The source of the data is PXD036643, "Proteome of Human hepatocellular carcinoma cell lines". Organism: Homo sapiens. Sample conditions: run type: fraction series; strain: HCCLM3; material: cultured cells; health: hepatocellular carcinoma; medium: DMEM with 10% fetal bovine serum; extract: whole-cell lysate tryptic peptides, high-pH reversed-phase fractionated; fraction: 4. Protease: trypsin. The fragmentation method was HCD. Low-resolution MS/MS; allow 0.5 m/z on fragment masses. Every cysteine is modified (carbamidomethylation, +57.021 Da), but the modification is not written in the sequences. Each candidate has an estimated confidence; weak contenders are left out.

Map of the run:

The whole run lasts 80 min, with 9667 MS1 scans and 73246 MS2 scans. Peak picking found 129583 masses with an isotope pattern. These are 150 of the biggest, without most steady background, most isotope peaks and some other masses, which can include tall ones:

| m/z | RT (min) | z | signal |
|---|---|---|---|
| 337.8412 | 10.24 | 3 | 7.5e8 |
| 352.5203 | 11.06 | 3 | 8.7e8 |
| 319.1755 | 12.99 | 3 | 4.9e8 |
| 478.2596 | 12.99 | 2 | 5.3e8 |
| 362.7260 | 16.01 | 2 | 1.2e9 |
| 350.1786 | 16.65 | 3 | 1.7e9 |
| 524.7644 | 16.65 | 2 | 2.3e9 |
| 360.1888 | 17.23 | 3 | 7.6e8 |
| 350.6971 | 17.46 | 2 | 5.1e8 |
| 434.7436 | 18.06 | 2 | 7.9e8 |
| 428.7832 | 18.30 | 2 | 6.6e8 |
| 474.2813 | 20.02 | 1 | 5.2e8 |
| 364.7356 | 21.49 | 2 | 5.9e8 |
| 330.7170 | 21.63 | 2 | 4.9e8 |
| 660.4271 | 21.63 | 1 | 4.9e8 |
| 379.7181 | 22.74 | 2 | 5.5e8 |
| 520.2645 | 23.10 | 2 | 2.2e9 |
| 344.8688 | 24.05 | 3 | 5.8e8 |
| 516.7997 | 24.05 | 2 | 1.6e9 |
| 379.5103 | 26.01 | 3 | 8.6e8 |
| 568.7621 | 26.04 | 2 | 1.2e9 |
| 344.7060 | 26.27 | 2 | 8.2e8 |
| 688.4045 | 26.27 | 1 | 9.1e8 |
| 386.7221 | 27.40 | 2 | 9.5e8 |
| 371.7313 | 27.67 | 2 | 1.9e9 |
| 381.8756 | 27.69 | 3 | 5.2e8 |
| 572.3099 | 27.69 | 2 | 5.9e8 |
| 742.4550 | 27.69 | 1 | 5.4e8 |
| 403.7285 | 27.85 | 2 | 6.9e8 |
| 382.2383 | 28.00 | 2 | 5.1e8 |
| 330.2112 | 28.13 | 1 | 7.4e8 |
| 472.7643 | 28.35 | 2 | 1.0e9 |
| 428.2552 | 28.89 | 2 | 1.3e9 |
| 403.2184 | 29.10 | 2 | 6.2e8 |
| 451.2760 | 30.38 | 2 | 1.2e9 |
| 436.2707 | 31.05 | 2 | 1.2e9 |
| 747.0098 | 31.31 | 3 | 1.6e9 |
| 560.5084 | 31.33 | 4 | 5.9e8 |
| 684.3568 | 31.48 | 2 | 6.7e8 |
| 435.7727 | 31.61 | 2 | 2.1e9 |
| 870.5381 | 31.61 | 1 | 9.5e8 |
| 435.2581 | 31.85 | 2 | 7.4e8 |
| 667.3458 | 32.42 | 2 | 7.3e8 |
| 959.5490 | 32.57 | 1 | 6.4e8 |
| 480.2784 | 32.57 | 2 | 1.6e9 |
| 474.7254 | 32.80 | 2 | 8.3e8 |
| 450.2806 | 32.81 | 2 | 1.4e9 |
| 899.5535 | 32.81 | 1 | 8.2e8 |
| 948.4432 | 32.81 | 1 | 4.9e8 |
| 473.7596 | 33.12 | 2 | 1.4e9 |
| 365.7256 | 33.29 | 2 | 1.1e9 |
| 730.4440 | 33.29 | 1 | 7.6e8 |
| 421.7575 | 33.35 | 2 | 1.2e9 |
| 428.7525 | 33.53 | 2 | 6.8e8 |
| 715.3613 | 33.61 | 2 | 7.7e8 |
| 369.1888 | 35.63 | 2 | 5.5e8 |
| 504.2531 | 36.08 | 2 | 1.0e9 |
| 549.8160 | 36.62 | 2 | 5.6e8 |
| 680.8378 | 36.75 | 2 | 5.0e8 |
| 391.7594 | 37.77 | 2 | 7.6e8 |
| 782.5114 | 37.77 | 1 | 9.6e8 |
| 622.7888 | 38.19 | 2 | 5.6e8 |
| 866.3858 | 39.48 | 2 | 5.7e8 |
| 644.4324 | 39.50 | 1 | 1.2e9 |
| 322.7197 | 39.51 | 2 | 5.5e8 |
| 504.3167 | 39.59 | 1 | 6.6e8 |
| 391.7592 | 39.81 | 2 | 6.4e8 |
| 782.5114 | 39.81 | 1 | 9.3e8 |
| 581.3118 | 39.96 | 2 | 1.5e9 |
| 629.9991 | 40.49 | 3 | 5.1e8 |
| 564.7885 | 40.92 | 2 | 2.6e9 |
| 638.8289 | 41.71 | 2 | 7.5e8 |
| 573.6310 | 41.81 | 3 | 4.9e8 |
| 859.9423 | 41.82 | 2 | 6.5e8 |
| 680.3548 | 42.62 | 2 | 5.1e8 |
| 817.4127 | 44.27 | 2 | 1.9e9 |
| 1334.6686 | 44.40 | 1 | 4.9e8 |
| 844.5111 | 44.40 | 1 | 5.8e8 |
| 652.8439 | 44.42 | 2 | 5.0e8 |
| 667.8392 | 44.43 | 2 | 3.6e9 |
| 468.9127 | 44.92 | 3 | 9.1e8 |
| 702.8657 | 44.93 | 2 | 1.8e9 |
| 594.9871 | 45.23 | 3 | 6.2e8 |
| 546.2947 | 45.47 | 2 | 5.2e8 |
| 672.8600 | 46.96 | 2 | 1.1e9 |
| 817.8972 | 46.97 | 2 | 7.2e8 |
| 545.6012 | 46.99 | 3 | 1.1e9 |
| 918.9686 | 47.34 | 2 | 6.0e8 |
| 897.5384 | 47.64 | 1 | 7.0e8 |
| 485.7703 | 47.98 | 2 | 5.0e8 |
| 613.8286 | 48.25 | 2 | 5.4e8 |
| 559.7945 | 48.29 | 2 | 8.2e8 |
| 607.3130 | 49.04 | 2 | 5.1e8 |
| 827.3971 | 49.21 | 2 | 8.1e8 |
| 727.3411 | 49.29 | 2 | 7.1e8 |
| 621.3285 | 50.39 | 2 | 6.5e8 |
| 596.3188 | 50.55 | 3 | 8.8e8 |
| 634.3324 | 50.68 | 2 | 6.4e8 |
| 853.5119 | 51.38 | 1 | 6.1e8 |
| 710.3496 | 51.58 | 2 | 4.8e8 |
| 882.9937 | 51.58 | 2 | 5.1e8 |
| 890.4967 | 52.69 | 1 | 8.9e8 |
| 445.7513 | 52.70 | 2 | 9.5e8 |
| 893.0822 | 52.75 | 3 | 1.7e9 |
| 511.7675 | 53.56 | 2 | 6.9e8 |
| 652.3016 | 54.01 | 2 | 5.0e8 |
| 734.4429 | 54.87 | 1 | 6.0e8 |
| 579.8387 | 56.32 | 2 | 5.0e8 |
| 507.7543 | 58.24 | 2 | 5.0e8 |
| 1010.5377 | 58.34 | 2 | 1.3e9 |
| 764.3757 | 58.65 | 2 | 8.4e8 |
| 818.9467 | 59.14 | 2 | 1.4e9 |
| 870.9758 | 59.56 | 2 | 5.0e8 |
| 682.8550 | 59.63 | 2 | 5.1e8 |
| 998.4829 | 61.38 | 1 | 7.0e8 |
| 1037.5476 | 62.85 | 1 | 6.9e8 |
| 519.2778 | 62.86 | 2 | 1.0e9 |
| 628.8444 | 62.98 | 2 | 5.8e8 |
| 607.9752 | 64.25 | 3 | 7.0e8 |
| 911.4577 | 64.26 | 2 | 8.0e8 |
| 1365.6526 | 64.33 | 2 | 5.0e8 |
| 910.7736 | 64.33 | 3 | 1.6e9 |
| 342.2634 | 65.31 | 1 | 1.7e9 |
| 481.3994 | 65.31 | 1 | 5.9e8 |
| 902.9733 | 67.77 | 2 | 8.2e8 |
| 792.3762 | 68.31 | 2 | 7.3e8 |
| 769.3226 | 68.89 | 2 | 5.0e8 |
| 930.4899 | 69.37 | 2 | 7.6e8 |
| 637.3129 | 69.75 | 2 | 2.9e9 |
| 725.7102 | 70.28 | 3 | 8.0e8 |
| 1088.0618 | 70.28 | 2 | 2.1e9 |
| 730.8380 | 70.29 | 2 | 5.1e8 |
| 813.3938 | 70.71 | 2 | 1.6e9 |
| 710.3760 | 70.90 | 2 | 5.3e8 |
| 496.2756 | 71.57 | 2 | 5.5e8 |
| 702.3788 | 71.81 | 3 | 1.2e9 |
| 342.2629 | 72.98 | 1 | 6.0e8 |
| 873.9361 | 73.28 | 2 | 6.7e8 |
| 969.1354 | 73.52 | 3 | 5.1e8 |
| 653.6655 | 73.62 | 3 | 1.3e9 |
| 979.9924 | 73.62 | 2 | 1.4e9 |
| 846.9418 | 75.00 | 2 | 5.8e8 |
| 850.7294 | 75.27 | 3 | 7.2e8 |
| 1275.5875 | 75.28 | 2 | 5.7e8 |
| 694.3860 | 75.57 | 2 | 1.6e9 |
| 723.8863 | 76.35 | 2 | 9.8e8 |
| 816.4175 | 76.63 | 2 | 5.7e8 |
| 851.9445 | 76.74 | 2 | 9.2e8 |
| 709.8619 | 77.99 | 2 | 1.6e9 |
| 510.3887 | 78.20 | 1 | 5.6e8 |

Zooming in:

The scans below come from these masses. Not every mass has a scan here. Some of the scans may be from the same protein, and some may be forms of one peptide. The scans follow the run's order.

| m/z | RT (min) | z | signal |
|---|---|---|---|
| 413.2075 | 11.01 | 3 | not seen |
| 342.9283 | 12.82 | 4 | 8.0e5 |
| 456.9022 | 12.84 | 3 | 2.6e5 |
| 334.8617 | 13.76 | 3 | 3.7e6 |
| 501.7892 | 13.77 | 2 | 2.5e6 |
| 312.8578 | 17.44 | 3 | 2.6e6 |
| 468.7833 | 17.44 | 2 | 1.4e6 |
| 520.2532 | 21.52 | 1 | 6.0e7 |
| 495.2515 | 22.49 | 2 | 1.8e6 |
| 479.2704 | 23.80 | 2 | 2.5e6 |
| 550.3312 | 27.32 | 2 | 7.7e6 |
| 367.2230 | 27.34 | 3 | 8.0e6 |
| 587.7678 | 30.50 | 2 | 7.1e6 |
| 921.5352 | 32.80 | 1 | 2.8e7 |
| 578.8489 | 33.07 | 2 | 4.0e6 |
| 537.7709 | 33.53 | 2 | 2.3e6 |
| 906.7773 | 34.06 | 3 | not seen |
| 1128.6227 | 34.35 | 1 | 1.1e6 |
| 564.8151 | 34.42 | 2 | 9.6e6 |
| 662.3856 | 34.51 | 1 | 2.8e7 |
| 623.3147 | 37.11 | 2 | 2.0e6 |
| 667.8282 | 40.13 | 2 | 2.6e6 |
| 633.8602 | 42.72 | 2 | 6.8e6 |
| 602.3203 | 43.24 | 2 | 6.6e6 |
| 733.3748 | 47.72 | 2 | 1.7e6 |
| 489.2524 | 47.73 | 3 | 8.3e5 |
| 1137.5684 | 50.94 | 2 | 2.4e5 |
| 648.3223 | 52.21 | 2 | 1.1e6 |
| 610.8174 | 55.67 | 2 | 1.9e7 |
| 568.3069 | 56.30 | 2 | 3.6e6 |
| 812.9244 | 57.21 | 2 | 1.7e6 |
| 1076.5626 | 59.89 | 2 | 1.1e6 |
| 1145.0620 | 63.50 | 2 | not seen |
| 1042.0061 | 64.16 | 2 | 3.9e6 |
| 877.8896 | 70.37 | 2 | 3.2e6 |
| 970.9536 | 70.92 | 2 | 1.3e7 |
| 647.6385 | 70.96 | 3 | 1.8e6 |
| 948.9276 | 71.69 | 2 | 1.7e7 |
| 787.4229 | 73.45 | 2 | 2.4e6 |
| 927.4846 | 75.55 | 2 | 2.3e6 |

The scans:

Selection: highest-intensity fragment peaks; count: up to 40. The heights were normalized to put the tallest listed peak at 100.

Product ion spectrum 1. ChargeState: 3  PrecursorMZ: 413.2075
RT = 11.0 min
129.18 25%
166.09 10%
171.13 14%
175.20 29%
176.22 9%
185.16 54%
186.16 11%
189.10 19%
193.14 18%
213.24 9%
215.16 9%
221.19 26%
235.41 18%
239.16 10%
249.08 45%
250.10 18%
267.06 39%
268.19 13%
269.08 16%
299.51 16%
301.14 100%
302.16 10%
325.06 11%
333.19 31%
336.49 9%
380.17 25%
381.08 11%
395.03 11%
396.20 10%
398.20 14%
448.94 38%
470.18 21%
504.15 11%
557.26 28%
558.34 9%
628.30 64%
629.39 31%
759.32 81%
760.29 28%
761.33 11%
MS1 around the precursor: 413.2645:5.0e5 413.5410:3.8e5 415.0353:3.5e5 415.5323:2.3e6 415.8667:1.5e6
What each peak is: 175.20 = y1 +R, 333.19 = y3 +GT, 470.18 = y4 +H, 557.26 = y5 +S, 628.30 = y6 +A, 759.32 = y7 +M, 380.17 = y7²⁺, 448.94 = y8²⁺ +H, 213.24 = b2 +VI, 185.16 = a2, 558.34 = y5 iso1, 629.39 = y6 iso1, 760.29 = y7 iso1
Suggested sequence: VIEHMASHGTR
ID confidence: almost certain, 99%
Could also be: -

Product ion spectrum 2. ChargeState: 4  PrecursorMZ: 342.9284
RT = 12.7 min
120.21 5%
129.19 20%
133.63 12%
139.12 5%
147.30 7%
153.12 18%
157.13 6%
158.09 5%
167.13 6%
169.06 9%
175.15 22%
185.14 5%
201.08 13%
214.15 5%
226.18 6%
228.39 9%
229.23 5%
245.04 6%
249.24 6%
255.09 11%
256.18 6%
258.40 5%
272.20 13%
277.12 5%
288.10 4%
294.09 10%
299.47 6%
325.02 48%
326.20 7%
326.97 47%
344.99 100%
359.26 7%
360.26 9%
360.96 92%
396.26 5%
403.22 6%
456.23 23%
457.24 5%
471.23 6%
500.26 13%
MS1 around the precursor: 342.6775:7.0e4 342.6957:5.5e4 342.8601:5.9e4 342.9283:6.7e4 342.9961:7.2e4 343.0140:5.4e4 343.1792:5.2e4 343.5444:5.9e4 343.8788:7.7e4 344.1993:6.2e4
What each peak is: 175.15 = y1 +R, 272.20 = y2 +P, 403.22 = y3 +M, 500.26 = y4 +P, 294.09 = b2 +RH, 157.13 = y1-H2O, 255.09 = y2-NH3, 277.12 = b2-NH3, 129.19 = a1, 120.21 = imm. F
Suggested sequence: RHFGQDKPMPR
ID confidence: almost certain, 99%
Could also be: -

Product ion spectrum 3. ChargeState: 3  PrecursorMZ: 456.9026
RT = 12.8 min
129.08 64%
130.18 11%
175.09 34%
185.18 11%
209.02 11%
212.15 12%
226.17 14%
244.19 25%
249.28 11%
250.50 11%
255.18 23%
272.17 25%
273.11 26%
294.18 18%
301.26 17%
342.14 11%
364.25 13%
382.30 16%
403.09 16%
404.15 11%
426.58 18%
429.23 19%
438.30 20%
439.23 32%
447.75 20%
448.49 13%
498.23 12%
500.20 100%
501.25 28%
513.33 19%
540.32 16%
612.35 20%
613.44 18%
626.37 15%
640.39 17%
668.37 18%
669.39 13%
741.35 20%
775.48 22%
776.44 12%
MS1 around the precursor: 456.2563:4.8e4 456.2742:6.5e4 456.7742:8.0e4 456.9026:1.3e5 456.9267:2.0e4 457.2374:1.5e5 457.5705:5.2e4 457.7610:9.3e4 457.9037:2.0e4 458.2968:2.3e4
The same neutral mass as scan 2, in a different charge state and at about the same time. The peaks in common include scan 2's b2, y1, y2, y3 and y4.
What each peak is: 175.09 = y1 +R, 272.17 = y2 +P, 403.09 = y3 +M, 500.20 = y4 +P, 294.18 = b2 +RH, 498.23 = b4 +FG, 626.37 = b5 +Q, 741.35 = b6 +D, 255.18 = y2-NH3, 540.32 = b9-H2O²⁺, 129.08 = a1, 501.25 = y4 iso1
Suggested sequence: RHFGQDKPMPR
ID confidence: almost certain, 99%
Could also be: -

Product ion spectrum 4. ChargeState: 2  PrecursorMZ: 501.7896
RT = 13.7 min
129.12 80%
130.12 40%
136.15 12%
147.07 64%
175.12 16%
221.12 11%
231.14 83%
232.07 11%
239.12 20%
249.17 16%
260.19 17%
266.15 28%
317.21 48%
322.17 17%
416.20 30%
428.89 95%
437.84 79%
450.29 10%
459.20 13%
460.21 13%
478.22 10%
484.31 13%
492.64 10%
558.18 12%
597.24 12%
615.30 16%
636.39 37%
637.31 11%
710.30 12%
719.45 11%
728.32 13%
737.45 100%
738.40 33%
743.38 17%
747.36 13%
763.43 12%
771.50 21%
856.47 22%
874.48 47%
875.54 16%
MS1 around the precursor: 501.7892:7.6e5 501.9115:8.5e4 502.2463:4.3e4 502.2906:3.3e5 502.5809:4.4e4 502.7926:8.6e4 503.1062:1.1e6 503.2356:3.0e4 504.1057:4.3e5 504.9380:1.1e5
What each peak is: 147.07 = y1 +K, 260.19 = y2 +L, 317.21 = y3 +G, 416.20 = y4 +V, 636.39 = y6 +GY, 737.45 = y7 +T, 874.48 = y8 +H, 437.84 = y8²⁺, 266.15 = b2 +KH, 743.38 = b7, 856.47 = b8 +L, 129.12 = y1-H2O, 719.45 = y7-H2O, 249.17 = b2-NH3, 428.89 = b8²⁺ or y8-H2O²⁺, 492.64 = prec-H2O²⁺, 136.15 = imm. Y, 637.31 = y6 iso1, 738.40 = y7 iso1, 875.54 = y8 iso1
Suggested sequence: KHTGYVGLK
ID confidence: almost certain, 99%
Could also be: -

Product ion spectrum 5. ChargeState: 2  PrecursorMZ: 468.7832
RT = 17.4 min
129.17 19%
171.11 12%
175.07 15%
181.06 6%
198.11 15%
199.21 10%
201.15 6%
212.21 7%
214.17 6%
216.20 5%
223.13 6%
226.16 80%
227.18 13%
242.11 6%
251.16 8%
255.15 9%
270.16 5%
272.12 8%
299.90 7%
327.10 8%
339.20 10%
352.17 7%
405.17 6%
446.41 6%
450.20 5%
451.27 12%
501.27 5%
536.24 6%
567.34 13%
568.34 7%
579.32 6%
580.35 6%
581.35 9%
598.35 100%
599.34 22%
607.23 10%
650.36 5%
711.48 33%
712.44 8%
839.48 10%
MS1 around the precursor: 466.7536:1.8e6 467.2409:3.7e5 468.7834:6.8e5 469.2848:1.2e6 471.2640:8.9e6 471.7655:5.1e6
What each peak is: 175.07 = y1 +R, 272.12 = y2 +P, 501.27 = y4 +TK, 251.16 = y4²⁺, 598.35 = y5 +P, 299.90 = y5²⁺, 711.48 = y6 +I, 839.48 = y7 +Q, 226.16 = b2 +PQ, 339.20 = b3 +I, 255.15 = y2-NH3, 580.35 = y5-H2O, 581.35 = y5-NH3, 198.11 = a2, 599.34 = y5 iso1, 712.44 = y6 iso1
Suggested sequence: PQIPTKPR
ID confidence: almost certain, 99%
Could also be: -

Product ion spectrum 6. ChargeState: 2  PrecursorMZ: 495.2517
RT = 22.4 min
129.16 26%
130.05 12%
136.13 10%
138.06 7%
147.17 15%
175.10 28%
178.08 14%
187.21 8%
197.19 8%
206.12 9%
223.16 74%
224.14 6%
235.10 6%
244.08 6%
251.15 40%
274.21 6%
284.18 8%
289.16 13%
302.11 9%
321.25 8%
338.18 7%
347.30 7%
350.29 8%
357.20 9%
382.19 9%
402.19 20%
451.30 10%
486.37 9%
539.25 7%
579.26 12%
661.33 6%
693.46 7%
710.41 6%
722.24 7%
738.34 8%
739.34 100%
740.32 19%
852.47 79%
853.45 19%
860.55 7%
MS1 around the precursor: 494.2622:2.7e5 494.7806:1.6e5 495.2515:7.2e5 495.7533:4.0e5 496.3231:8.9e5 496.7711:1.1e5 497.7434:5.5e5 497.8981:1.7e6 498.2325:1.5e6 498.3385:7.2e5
What each peak is: 175.10 = y1 +R, 338.18 = y2 +Y, 451.30 = y3 +L, 579.26 = y4 +Q, 739.34 = y5 +C, 852.47 = y6 +L, 251.15 = b2 +HL, 539.25 = b4 +CQ, 722.24 = y5-NH3, 223.16 = a2, 486.37 = prec-H2O²⁺, 136.13 = imm. Y, 740.32 = y5 iso1, 853.45 = y6 iso1
Suggested sequence: HLCQLYR
ID confidence: almost certain, 99%
Could also be: -

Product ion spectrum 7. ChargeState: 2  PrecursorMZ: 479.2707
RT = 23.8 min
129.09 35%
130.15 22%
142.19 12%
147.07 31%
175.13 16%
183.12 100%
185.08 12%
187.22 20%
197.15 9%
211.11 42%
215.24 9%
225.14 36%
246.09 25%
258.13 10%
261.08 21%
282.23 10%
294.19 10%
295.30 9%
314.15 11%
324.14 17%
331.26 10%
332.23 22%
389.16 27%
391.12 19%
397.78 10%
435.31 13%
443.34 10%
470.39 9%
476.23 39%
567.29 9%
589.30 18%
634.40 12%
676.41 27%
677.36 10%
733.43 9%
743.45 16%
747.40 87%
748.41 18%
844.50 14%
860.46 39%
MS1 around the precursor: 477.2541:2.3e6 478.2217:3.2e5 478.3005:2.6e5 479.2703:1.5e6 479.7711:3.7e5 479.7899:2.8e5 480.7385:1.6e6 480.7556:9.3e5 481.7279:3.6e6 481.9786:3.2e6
What each peak is: 147.07 = y1 +K, 332.23 = y3 +GQ, 389.16 = y4 +G, 476.23 = y5 +S, 589.30 = y6 +L, 676.41 = y7 +S, 747.40 = y8 +A, 860.46 = y9 +L, 211.11 = b2 +PL, 282.23 = b3 +A, 129.09 = y1-H2O, 258.13 = y2-NH3, 314.15 = y3-H2O, 183.12 = a2, 470.39 = prec-H2O²⁺, 677.36 = y7 iso1, 748.41 = y8 iso1
Suggested sequence: PLASLSGGQK
ID confidence: almost certain, 99%
Could also be: -

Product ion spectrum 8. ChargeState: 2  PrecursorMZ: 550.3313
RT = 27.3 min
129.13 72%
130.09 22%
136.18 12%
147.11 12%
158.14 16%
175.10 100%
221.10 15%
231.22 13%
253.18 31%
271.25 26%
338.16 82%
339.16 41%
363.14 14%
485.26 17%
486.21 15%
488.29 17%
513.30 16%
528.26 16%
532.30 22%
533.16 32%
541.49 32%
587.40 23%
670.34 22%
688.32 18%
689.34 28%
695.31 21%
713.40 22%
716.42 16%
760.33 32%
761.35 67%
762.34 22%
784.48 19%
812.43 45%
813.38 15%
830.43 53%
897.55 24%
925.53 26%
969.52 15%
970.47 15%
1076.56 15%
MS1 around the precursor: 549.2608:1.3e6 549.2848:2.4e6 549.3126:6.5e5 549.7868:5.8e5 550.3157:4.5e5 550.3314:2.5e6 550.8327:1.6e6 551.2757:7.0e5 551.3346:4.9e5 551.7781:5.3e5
What each peak is: 175.10 = y1 +R, 488.29 = y4 +TVL, 587.40 = y5 +V, 716.42 = y6 +E, 830.43 = y7 +N, 513.30 = b4, 713.40 = b6 +VT, 812.43 = b7 +V, 925.53 = b8 +L, 158.14 = y1-NH3, 271.25 = y2-NH3, 969.52 = y8-NH3, 253.18 = b2-NH3, 695.31 = b6-H2O, 784.48 = a7, 897.55 = a8, 541.49 = prec-H2O²⁺
Suggested sequence: LRNEVTVLR
ID confidence: almost certain, 99%
Could also be: -

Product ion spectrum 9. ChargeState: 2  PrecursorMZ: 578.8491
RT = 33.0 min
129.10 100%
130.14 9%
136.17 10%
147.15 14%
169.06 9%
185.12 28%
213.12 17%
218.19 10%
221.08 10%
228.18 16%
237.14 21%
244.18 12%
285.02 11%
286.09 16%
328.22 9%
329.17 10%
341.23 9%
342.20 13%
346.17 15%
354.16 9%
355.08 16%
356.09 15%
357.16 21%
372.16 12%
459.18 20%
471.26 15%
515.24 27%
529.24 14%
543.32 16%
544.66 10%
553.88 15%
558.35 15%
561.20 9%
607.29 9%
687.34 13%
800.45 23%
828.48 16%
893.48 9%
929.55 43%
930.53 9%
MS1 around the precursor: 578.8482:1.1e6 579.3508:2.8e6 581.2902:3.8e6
What each peak is: 147.15 = y1 +K, 218.19 = y2 +A, 346.17 = y3 +Q, 459.18 = y4 +L, 558.35 = y5 +V, 687.34 = y6 +E, 800.45 = y7 +L, 929.55 = y8 +E, 529.24 = y9²⁺ +K, 228.18 = b2 +VK, 357.16 = b3 +E, 129.10 = y1-H2O, 328.22 = y3-H2O, 329.17 = a3 or y3-NH3, 930.53 = y8 iso1
Suggested sequence: VKELEVLQAK
ID confidence: almost certain, 99%
Could also be: -

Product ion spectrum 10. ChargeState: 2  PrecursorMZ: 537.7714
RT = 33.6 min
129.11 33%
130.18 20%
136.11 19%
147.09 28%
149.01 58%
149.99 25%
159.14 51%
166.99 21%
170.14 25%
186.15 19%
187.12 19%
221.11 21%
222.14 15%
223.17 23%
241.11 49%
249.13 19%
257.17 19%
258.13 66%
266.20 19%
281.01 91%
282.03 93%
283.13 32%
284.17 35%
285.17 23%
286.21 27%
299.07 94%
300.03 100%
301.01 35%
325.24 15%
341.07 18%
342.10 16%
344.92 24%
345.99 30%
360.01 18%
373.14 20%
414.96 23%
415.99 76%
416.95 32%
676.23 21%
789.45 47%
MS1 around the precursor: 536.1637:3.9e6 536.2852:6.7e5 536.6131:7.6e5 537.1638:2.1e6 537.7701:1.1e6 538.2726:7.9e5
What each peak is: 147.09 = y1 +K, 284.17 = y2 +H, 257.17 = y4²⁺ +ND, 789.45 = y6 +IY, 286.21 = b2 +WV, 129.11 = y1-H2O, 266.20 = y2-H2O, 258.13 = a2, 676.23 = y5 or b5, 136.11 = imm. Y
Suggested sequence: WVIYNDHK
ID confidence: almost certain, 99%
Could also be: -

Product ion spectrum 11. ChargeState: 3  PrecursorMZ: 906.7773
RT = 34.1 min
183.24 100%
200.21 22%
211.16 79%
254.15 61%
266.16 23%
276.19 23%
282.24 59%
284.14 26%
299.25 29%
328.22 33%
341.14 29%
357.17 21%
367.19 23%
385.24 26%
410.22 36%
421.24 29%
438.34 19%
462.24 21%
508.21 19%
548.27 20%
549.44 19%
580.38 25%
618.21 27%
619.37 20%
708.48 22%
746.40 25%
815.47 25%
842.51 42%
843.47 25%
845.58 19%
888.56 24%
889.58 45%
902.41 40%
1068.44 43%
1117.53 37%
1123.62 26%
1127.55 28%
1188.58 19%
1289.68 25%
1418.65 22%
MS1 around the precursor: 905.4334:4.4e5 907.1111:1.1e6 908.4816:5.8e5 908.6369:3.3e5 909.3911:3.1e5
What each peak is: 284.14 = y2 +HK, 421.24 = y3 +H, 211.16 = y3²⁺, 508.21 = y4 +S, 708.48 = y6 +SI, 845.58 = y7 +H, 902.41 = y8 +G, 1117.53 = y10 +SQ, 1188.58 = y11 +A, 1289.68 = y12 +T, 1418.65 = y13 +E, 1068.44 = y20²⁺, 385.24 = b4, 341.14 = b7²⁺ +AQP, 266.16 = y2-H2O, 254.15 = b3-H2O, 367.19 = b4-H2O, 357.17 = a4
Suggested sequence: SSPIAQPASSFQVETASQGHSISHHK
ID confidence: highly likely, 90%
Could also be: -

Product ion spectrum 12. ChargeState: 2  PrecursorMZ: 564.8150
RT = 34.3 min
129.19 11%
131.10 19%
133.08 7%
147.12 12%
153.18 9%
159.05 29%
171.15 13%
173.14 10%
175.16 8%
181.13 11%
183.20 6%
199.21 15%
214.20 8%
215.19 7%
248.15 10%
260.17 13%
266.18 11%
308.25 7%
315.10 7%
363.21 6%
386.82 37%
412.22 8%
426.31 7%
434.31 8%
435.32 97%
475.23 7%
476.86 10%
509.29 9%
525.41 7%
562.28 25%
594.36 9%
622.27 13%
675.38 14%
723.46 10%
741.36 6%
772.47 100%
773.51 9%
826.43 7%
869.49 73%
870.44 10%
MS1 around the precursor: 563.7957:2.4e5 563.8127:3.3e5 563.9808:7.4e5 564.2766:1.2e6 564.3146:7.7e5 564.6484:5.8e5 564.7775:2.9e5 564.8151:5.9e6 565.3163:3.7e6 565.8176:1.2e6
What each peak is: 147.12 = y1 +K, 248.15 = y2 +T, 475.23 = y4 +NL, 562.28 = y5 +S, 675.38 = y6 +I, 772.47 = y7 +P, 386.82 = y7²⁺, 869.49 = y8 +P, 435.32 = y8²⁺, 159.05 = b2 +SA, 260.17 = b3 +T, 129.19 = y1-H2O, 476.86 = y9-H2O²⁺, 131.10 = a2, 773.51 = y7 iso1, 870.44 = y8 iso1
Suggested sequence: SATPPISNLTK
ID confidence: almost certain, 99%
Could also be: -

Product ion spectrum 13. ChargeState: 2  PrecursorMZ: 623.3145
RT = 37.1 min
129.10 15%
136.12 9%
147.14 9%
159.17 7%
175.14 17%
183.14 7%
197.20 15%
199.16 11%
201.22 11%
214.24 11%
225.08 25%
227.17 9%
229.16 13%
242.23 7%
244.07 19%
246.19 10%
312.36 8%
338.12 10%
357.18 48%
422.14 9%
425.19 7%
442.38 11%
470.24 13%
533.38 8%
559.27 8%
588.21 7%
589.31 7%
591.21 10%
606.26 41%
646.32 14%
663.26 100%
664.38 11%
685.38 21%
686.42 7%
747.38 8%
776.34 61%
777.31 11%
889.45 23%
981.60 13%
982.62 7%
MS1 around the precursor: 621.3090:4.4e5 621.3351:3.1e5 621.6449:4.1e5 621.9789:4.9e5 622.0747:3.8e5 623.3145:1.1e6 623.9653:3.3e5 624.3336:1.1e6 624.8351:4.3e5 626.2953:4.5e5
What each peak is: 175.14 = y1 +R, 422.14 = y3 +CS, 606.26 = y5 +PS, 663.26 = y6 +G, 776.34 = y7 +L, 889.45 = y8 +L, 229.16 = b2 +LD, 357.18 = b3 +Q, 470.24 = b4 +L, 244.07 = y2-H2O, 588.21 = y5-H2O, 589.31 = y5-NH3, 646.32 = y6-NH3, 201.22 = a2, 664.38 = y6 iso1, 777.31 = y7 iso1
Suggested sequence: LDQLLGPSCSR
ID confidence: almost certain, 99%
Could also be: -

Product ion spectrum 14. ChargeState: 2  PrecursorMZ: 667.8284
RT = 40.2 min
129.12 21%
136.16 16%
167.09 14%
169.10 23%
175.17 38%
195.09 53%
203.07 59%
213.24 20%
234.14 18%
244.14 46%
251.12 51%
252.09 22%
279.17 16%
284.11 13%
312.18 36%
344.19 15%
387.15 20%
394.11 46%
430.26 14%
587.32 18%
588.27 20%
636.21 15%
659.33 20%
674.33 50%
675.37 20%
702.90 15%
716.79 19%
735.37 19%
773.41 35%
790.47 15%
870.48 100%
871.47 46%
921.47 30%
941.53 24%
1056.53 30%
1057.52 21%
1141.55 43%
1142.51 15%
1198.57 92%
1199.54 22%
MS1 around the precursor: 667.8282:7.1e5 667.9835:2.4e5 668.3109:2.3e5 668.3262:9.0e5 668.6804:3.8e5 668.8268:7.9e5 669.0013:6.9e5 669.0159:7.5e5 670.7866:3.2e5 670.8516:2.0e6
What each peak is: 175.17 = y1 +R, 587.32 = y7, 674.33 = y8 +S, 773.41 = y9 +V, 387.15 = y9²⁺, 870.48 = y10 +P, 941.53 = y11 +A, 1056.53 = y12 +D, 279.17 = b2 +FM, 394.11 = b3 +D, 251.12 = a2, 675.37 = y8 iso1, 871.47 = y10 iso1, 1057.52 = y12 iso1
Suggested sequence: FMDAPVSGGVGAAR
ID confidence: almost certain, 99%
Could also be: -

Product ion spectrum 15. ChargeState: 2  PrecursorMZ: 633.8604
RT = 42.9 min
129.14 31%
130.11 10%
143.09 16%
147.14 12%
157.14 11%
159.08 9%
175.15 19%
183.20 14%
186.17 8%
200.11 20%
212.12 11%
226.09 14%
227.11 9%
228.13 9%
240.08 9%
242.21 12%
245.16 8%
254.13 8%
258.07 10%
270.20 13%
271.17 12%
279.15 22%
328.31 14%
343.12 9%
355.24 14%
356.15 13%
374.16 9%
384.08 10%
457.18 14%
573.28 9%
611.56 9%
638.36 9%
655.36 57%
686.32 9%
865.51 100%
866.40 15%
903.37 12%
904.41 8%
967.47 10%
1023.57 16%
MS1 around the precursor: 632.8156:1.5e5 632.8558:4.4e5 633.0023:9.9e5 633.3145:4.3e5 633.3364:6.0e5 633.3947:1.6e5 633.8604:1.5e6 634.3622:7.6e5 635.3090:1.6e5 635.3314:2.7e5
What each peak is: 175.15 = y1 +R, 655.36 = y6, 328.31 = y6²⁺, 865.51 = y8 +PL, 1023.57 = y10 +GT, 157.14 = y1-H2O, 638.36 = y6-NH3, 226.09 = b3-H2O, 384.08 = b5-H2O, 374.16 = a5, 866.40 = y8 iso1
Suggested sequence: GSVGTPLPGVQVR
ID confidence: highly likely, 90%
Could also be: -

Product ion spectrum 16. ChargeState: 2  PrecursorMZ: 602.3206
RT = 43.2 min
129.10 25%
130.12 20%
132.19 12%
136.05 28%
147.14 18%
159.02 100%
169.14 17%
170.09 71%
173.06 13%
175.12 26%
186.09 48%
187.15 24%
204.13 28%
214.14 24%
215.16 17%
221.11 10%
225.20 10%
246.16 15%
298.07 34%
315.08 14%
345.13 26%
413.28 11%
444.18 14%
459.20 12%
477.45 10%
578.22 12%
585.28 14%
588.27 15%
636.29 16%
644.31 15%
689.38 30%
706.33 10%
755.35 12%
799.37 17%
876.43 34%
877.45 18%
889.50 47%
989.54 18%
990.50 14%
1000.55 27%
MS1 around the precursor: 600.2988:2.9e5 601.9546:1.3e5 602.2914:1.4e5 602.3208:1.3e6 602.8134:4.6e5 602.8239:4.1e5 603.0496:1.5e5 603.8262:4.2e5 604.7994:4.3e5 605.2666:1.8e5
What each peak is: 147.14 = y1 +K, 246.16 = y2 +V, 459.20 = y4 +NV, 588.27 = y5 +E, 689.38 = y6 +T, 889.50 = y8 +SI, 315.08 = b2 +WQ, 129.10 = y1-H2O, 1000.55 = y9-NH3, 298.07 = b2-NH3, 345.13 = y3 or y6²⁺
Suggested sequence: WQSITENVVK
ID confidence: almost certain, 99%
Could also be: -

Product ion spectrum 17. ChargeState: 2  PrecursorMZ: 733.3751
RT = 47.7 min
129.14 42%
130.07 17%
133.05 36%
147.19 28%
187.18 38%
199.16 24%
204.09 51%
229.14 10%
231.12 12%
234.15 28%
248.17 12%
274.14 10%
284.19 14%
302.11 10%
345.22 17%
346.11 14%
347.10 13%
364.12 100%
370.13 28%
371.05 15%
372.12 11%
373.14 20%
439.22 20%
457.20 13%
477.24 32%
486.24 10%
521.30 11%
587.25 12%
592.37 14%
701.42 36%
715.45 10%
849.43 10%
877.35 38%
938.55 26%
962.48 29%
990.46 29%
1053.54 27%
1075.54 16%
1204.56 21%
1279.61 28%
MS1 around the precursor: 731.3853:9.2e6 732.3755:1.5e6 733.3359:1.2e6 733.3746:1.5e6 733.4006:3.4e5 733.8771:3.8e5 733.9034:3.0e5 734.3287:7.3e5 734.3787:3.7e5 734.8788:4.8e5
What each peak is: 147.19 = y1 +K, 234.15 = y2 +S, 877.35 = b7, 439.22 = b7²⁺, 990.46 = b8 +I, 129.14 = y1-H2O, 345.22 = y3-H2O, 849.43 = a7, 962.48 = a8, 1075.54 = a9, 1204.56 = a10
Suggested sequence: FRDNCLAILESK
ID confidence: highly likely, 90%
Could also be: -

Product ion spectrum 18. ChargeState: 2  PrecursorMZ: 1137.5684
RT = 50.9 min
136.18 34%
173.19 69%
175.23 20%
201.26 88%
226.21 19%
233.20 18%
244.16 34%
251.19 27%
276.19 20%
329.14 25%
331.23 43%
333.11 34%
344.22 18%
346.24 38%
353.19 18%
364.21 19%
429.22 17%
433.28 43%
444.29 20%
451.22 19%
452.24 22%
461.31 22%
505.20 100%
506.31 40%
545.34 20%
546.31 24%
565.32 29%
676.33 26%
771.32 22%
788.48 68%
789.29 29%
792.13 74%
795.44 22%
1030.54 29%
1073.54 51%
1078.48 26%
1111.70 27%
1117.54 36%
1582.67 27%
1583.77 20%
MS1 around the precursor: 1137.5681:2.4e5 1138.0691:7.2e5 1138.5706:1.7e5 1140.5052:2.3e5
What each peak is: 175.23 = y1 +R, 276.19 = y2 +T, 505.20 = y4 +TQ, 788.48 = y7 +PAD, 1030.54 = y10 +GGQ, 1117.54 = y11 +S, 1582.67 = y16, 792.13 = y16²⁺, 201.26 = b2 +TV, 364.21 = b3 +Y, 451.22 = b4 +S, 346.24 = b3-H2O, 433.28 = b4-H2O, 546.31 = b5-H2O, 173.19 = a2, 771.32 = b7-H2O or y7-NH3, 136.18 = imm. Y, 506.31 = y4 iso1
Suggested sequence: TVYSLQPPSALSGGQPADTQTR
ID confidence: almost certain, 99%
Could also be: -

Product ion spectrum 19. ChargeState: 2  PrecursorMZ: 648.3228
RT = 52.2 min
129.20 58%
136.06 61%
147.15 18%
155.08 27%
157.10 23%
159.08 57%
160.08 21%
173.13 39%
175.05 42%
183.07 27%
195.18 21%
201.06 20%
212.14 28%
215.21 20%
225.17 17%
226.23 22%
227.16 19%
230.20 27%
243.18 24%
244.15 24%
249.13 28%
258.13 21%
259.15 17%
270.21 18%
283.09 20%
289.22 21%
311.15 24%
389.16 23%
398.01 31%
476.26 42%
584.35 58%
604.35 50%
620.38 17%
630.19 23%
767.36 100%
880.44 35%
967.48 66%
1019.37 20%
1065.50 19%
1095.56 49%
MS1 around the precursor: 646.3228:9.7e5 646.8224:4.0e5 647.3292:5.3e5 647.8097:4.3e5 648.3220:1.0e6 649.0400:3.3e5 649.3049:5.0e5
What each peak is: 175.05 = y1 +R, 476.26 = y4 +GLM, 604.35 = y5 +Q, 767.36 = y6 +Y, 880.44 = y7 +L, 967.48 = y8 +S, 1095.56 = y10 +GA, 201.06 = b2 +EA, 258.13 = b3 +G, 157.10 = y1-H2O, 183.07 = b2-H2O, 311.15 = b4-H2O, 173.13 = a2, 230.20 = a3, 136.06 = imm. Y
Suggested sequence: EAGASLYQGLMR
ID confidence: almost certain, 99%
Could also be: -

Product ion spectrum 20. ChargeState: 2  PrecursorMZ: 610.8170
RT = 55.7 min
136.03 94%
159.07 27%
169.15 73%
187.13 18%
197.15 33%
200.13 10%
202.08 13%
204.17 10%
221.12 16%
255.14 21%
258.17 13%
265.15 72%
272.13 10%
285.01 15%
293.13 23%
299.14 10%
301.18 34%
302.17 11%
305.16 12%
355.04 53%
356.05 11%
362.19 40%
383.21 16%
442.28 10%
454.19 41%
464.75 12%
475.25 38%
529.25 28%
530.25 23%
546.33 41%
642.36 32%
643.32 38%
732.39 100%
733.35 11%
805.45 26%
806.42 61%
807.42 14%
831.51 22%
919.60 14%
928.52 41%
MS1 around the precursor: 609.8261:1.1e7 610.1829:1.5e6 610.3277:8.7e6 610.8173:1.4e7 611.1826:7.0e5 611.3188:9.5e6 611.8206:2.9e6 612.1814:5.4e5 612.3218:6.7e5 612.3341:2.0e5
What each peak is: none
Suggested sequence: unassigned

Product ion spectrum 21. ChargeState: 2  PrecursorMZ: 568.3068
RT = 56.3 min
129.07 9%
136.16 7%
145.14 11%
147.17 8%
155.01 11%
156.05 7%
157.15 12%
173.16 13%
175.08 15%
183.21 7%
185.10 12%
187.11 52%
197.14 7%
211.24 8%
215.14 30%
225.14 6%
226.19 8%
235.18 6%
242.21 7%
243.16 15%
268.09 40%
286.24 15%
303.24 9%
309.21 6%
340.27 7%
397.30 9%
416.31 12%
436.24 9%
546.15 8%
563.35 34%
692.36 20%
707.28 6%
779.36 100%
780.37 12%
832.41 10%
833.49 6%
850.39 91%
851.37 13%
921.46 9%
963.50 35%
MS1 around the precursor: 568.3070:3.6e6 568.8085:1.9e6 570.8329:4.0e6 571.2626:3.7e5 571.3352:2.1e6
What each peak is: 175.08 = y1 +R, 303.24 = y2 +Q, 416.31 = y3 +L, 563.35 = y4 +F, 692.36 = y5 +E, 779.36 = y6 +S, 850.39 = y7 +A, 963.50 = y8 +L, 173.16 = b2 +AT, 286.24 = b3 +L, 157.15 = y1-H2O, 832.41 = y7-H2O, 155.01 = b2-H2O, 268.09 = b3-H2O, 340.27 = b4-NH3, 145.14 = a2, 780.37 = y6 iso1, 851.37 = y7 iso1
Suggested sequence: ATLASEFLQR
ID confidence: almost certain, 99%
Could also be: -

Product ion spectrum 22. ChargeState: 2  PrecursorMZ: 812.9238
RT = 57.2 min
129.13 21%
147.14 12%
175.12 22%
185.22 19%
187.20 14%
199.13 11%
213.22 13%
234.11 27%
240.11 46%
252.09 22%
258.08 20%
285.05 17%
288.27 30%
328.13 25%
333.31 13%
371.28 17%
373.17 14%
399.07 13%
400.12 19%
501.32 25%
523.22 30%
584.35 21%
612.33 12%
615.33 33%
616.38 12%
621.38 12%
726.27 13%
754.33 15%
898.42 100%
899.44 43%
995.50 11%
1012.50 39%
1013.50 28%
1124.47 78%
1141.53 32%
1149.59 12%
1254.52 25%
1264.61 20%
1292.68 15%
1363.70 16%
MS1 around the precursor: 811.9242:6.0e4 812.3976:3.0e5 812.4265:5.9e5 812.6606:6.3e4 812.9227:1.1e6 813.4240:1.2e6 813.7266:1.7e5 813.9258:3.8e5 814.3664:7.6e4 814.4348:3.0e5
What each peak is: 147.14 = y1 +K, 234.11 = y2 +S, 333.31 = y3 +V, 501.32 = y5 +PA, 1141.53 = y11, 1254.52 = y12 +I, 258.08 = b3 +GSL, 371.28 = b4 +L, 621.38 = b6 +ID[Cation:Na], 1124.47 = b11, 1292.68 = b13 +PA, 129.13 = y1-H2O, 240.11 = b3-H2O, 1264.61 = a13, 1363.70 = a14
Suggested sequence: GSLLIDSSTIDPAVSK, carrying a sodium ion in place of a proton (+21.982 Da) at an undetermined site
ID confidence: highly likely, 90%
Could also be: -

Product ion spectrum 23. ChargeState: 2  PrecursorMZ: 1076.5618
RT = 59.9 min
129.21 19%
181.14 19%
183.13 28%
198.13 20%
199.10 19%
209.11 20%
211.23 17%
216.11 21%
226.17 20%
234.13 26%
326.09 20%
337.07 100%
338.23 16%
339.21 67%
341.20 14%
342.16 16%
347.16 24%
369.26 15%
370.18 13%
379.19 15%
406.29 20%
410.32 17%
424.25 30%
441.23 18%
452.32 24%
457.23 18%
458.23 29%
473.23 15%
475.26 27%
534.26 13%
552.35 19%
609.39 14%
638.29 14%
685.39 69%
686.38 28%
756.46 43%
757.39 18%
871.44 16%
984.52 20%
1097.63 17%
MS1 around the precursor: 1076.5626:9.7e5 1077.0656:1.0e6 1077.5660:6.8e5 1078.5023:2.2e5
What each peak is: 234.13 = y2 +SK, 347.16 = y3 +L, 475.26 = y4 +Q, 685.39 = y6 +PI, 756.46 = y7 +A, 871.44 = y8 +D, 984.52 = y9 +L, 1097.63 = y10 +L, 216.11 = y2-H2O, 457.23 = y4-H2O, 458.23 = y4-NH3, 209.11 = b2-H2O, 337.07 = b3-H2O, 424.25 = b4-H2O, 552.35 = b5-H2O, 609.39 = b6-H2O, 686.38 = y6 iso1, 757.39 = y7 iso1
Suggested sequence: EPQSQGNSQVLLDAPIQLSK
ID confidence: highly likely, 90%
Could also be: -

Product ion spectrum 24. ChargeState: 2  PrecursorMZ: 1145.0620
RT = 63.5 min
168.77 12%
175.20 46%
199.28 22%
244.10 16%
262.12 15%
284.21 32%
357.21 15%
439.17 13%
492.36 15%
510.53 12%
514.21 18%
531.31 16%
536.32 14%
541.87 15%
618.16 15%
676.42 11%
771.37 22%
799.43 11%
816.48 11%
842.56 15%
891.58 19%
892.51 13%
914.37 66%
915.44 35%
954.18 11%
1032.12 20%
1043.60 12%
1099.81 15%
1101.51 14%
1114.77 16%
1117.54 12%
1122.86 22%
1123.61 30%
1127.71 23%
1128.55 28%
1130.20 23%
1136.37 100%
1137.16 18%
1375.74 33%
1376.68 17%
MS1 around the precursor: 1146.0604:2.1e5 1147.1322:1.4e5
What each peak is: 175.20 = y1 +R, 262.12 = y2 +S, 531.31 = y5 +PAT, 618.16 = y6 +S, 891.58 = y8 +CL, 1375.74 = y12, 954.18 = y16²⁺, 1032.12 = y18²⁺ +GV, 284.21 = b3 +IIG, 799.43 = b7, 914.37 = b8 +D, 1043.60 = b9 +E, 244.10 = y2-H2O, 514.21 = y5-NH3, 199.28 = a2, 492.36 = a5, 771.37 = a7, 1128.55 = a10, 1136.37 = prec-H2O²⁺, 892.51 = y8 iso1, 915.44 = b8 iso1, 1376.68 = y12 iso1
Suggested sequence: IIGVHQEDELLECLSPATSR and a sodium ion in place of a proton (+21.982 Da), position not fixed by the fragments
ID confidence: highly likely, 90%
Could also be: -

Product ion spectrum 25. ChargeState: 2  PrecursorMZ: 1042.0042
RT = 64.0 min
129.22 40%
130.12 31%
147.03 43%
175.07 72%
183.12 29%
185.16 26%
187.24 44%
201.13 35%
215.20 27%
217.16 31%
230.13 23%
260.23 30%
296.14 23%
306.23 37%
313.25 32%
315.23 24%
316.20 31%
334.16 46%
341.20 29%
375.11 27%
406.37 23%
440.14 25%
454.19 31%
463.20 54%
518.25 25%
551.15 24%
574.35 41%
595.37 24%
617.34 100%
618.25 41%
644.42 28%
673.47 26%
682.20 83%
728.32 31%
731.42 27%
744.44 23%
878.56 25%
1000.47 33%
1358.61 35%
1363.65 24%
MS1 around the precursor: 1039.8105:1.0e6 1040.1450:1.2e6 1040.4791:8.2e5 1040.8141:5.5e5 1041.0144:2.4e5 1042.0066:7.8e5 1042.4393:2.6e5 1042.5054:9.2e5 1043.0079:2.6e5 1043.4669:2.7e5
What each peak is: 147.03 = y1 +K, 260.23 = y2 +L, 375.11 = y3 +D, 201.13 = b2 +LS, 316.20 = b3 +D, 463.20 = b4 +F, 1000.47 = b8, 574.35 = b9²⁺ +F, 1363.65 = b11 +SE, 744.44 = y12-H2O²⁺, 183.12 = b2-H2O, 673.47 = b11-H2O²⁺
Suggested sequence: LSDFDREHFSEVFVDLK
ID confidence: almost certain, 99%
Could also be: -

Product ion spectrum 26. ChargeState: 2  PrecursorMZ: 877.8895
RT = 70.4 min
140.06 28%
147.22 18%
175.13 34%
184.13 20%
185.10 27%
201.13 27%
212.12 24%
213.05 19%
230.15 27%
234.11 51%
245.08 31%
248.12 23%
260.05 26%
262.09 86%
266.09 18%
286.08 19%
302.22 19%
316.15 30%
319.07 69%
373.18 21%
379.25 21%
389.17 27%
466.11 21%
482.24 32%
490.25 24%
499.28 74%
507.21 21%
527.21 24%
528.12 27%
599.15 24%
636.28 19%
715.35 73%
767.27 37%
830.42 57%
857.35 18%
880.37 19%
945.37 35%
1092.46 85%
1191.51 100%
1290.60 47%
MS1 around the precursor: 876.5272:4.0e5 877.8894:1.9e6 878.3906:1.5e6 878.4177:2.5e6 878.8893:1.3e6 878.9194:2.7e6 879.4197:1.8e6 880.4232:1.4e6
What each peak is: 147.22 = y1 +K, 248.12 = y2 +T, 379.25 = y3 +M, 507.21 = y4 +Q, 636.28 = y5 +E, 767.27 = y6 +M, 880.37 = y7 +I, 230.15 = b2 +QT, 490.25 = y4-NH3, 212.12 = b2-H2O, 527.21 = b5-H2O, 528.12 = b5-NH3, 599.15 = b6-NH3, 857.35 = b8-H2O
Suggested sequence: QTAEDAMQIMEQMTK
ID confidence: almost certain, 99%
Could also be: -

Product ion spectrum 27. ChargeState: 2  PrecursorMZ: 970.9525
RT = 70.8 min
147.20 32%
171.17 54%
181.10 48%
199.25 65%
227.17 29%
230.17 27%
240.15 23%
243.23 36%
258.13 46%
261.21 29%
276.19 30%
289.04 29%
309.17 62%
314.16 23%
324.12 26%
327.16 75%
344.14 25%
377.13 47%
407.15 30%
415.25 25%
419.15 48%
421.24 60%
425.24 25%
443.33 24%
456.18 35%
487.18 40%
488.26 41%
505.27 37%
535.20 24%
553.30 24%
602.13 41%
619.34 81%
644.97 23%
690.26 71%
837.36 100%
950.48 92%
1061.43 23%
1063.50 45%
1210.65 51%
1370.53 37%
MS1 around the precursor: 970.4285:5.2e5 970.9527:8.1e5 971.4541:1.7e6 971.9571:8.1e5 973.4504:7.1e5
What each peak is: 147.20 = y1 +K, 276.19 = y2 +E, 377.13 = y3 +T, 505.27 = y4 +Q, 619.34 = y5 +N, 690.26 = y6 +A, 837.36 = y7 +F, 950.48 = y8 +L, 1063.50 = y9 +L, 1210.65 = y10 +F, 1370.53 = y11 +C, 443.33 = b4, 227.17 = b2-H2O, 324.12 = b3-H2O, 425.24 = b4-H2O, 553.30 = b5-H2O, 314.16 = a3, 415.25 = a4
Suggested sequence: EDPTQCFLLFANQTEK
ID confidence: almost certain, 99%
Could also be: -

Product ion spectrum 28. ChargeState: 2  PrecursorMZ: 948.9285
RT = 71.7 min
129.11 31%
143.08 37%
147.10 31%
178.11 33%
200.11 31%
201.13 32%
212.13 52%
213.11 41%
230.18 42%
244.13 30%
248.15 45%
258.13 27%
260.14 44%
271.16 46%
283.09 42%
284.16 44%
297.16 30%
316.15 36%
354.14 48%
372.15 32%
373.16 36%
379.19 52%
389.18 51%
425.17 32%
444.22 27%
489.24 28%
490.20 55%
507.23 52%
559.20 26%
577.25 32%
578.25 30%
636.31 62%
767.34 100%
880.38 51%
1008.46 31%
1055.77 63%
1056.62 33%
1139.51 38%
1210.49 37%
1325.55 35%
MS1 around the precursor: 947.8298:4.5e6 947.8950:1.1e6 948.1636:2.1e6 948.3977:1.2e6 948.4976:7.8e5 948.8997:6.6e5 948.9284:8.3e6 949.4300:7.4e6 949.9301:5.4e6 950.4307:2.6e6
Against scan 26, this peptide measures about 142.08 Da heavier. The peaks in common include that scan's y1, y2, y3, y4, y5, y6 and y7. Shifted by that mass: scan 26's b2 to 372.15 (b4 here).
What each peak is: 147.10 = y1 +K, 248.15 = y2 +T, 379.19 = y3 +M, 507.23 = y4 +Q, 636.31 = y5 +E, 767.34 = y6 +M, 880.38 = y7 +I, 1008.46 = y8 +Q, 1139.51 = y9 +M, 1210.49 = y10 +A, 1325.55 = y11 +D, 143.08 = b2 +AA, 271.16 = b3 +Q, 372.15 = b4 +T, 129.11 = y1-H2O, 489.24 = y4-H2O, 354.14 = b4-H2O, 425.17 = b5-H2O
Suggested sequence: AAQTAEDAMQIMEQMTK
ID confidence: almost certain, 99%
Could also be: -

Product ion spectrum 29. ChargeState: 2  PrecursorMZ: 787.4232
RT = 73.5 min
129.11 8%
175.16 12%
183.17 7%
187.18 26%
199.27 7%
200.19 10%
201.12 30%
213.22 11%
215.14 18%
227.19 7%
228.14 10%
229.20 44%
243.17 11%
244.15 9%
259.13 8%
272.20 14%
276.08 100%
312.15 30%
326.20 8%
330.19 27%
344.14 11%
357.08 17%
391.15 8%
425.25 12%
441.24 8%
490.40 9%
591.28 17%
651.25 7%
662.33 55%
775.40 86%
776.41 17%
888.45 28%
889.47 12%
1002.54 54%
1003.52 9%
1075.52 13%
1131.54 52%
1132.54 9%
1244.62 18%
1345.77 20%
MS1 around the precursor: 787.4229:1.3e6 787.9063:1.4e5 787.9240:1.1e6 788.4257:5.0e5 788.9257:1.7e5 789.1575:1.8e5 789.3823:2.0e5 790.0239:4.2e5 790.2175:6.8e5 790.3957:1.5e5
What each peak is: 175.16 = y1 +R, 276.08 = y2 +T, 391.15 = y3 +D, 490.40 = y4 +V, 591.28 = y5 +T, 662.33 = y6 +A, 775.40 = y7 +I, 888.45 = y8 +I, 1002.54 = y9 +N, 1131.54 = y10 +E, 1244.62 = y11 +L, 1345.77 = y12 +T, 229.20 = b2 +VE, 330.19 = b3 +T, 259.13 = y2-NH3, 312.15 = b3-H2O, 425.25 = b4-H2O, 201.12 = a2, 776.41 = y7 iso1, 889.47 = y8 iso1, 1003.52 = y9 iso1, 1132.54 = y10 iso1
Suggested sequence: VETLENIIATVDTR
ID confidence: almost certain, 99%
Could also be: -

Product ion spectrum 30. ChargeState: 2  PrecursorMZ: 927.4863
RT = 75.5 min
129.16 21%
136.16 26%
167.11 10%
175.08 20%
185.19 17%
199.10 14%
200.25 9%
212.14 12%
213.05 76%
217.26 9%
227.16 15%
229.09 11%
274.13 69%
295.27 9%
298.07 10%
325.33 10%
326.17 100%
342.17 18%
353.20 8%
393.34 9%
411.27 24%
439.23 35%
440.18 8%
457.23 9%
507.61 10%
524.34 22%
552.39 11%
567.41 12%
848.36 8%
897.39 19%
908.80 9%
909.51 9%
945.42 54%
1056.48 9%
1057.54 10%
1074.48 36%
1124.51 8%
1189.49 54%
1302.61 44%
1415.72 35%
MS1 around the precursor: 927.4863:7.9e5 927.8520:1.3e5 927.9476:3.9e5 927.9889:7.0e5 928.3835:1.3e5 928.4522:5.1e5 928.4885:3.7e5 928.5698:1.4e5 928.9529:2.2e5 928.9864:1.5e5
What each peak is: 175.08 = y1 +R, 274.13 = y2 +V, 848.36 = y7, 945.42 = y8 +P, 1074.48 = y9 +E, 1189.49 = y10 +D, 1302.61 = y11 +L, 1415.72 = y12 +L, 213.05 = b2 +PD, 326.17 = b3 +L, 439.23 = b4 +L, 552.39 = b5 +L, 909.51 = b8 +LDE, 1056.48 = y9-H2O, 1057.54 = y9-NH3, 185.19 = a2, 298.07 = a3, 411.27 = a4, 524.34 = a5, 440.18 = b4 iso1
Suggested sequence: PDLLLLDEPTNMLDVR
ID confidence: almost certain, 99%
Could also be: -

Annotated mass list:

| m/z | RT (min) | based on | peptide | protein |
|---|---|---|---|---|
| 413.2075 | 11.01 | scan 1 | VIEHMASHGTR | TXNRD2 |
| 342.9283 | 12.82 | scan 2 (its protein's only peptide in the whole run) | RHFGQDKPMPR | HSD17B2 (rests on one peptide) |
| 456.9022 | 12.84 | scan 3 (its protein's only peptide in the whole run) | RHFGQDKPMPR | HSD17B2 (rests on one peptide) |
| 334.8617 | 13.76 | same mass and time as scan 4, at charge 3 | KHTGYVGLK | USP7 |
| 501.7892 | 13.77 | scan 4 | KHTGYVGLK | USP7 |
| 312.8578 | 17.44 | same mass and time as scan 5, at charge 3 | PQIPTKPR | MICALL1 |
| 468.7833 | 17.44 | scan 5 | PQIPTKPR | MICALL1 |
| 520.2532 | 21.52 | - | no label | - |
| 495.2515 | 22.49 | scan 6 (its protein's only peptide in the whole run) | HLCQLYR | FHIP2B (rests on one peptide) |
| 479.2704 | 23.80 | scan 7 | PLASLSGGQK | ABCF3 |
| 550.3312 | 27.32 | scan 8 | LRNEVTVLR | CLIP1 |
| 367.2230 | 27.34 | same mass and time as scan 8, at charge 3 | LRNEVTVLR | CLIP1 |
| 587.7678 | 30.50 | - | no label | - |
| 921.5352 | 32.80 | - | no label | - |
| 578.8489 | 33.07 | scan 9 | VKELEVLQAK | CLIP1 |
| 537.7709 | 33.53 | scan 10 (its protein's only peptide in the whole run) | WVIYNDHK | USP13 (rests on one peptide) |
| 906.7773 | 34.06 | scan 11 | SSPIAQPASSFQVETASQGHSISHHK | XRN1 |
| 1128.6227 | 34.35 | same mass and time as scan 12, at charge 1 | SATPPISNLTK | CLIP1 |
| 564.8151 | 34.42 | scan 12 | SATPPISNLTK | CLIP1 |
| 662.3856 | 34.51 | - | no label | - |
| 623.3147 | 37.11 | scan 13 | LDQLLGPSCSR | PIEZO1 |
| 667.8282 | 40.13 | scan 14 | FMDAPVSGGVGAAR | HIBADH |
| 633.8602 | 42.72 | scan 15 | GSVGTPLPGVQVR | ACSF3 |
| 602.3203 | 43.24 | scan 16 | WQSITENVVK | SMG1 |
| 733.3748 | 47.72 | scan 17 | FRDNCLAILESK | KNSTRN |
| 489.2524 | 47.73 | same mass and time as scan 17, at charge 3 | FRDNCLAILESK | KNSTRN |
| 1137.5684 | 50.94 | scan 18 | TVYSLQPPSALSGGQPADTQTR | KNSTRN |
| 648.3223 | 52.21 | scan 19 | EAGASLYQGLMR | PIEZO1 |
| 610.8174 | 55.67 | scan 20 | no label | - |
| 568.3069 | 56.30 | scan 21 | ATLASEFLQR | UGT1A1 |
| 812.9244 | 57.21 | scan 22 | GSLLIDSSTIDPAVSK with a sodium ion in place of a proton (+21.982 Da); the site is not settled | HIBADH |
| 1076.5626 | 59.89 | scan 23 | EPQSQGNSQVLLDAPIQLSK | ABCF3 |
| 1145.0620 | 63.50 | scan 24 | IIGVHQEDELLECLSPATSR + a sodium ion in place of a proton (+21.982 Da) (site open) | USP7 |
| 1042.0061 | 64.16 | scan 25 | LSDFDREHFSEVFVDLK | XRN1 |
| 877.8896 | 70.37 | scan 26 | QTAEDAMQIMEQMTK | CLIP1 |
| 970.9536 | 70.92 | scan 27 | EDPTQCFLLFANQTEK | CYB5R1 |
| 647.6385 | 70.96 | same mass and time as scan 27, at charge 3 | EDPTQCFLLFANQTEK | CYB5R1 |
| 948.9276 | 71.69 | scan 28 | AAQTAEDAMQIMEQMTK | CLIP1 |
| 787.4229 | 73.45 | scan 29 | VETLENIIATVDTR | TNFAIP2 |
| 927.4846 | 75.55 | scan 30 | PDLLLLDEPTNMLDVR | ABCF3 |

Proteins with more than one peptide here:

- Scans 4 and 24: 2 peptides of Ubiquitin carboxyl-terminal hydrolase 7 (USP7, Q93009). These scans cover residues 209-217 and 949-968 of its 1102 residues.
- Scans 7, 23 and 30: 3 peptides of ATP-binding cassette sub-family F member 3 (ABCF3, Q9NUQ8). These scans cover residues 76-95, 346-361 and 607-616 of its 709 residues.
- Scans 8, 9, 12, 26 and 28: 5 peptides of CAP-Gly domain-containing linker protein 1 (CLIP1, P30622). These scans cover residues 180-190, 742-751, 1084-1100 and 1252-1260 of its 1438 residues.
- Scans 11 and 25: 2 peptides of 5'-3' exoribonuclease 1 (XRN1, Q8IZH2). These scans cover residues 343-359 and 1656-1681 of its 1706 residues.
- Scans 13 and 19: 2 peptides of Piezo-type mechanosensitive ion channel component 1 (PIEZO1, Q92508). These scans cover residues 87-97 and 1632-1643 of its 2521 residues.
- Scans 14 and 22: 2 peptides of 3-hydroxyisobutyrate dehydrogenase, mitochondrial (HIBADH, P31937). These scans cover residues 126-141 and 154-167 of its 336 residues.
- Scans 17 and 18: 2 peptides of Small kinetochore-associated protein (KNSTRN, Q9Y448). These scans cover residues 85-106 and 213-224 of its 316 residues.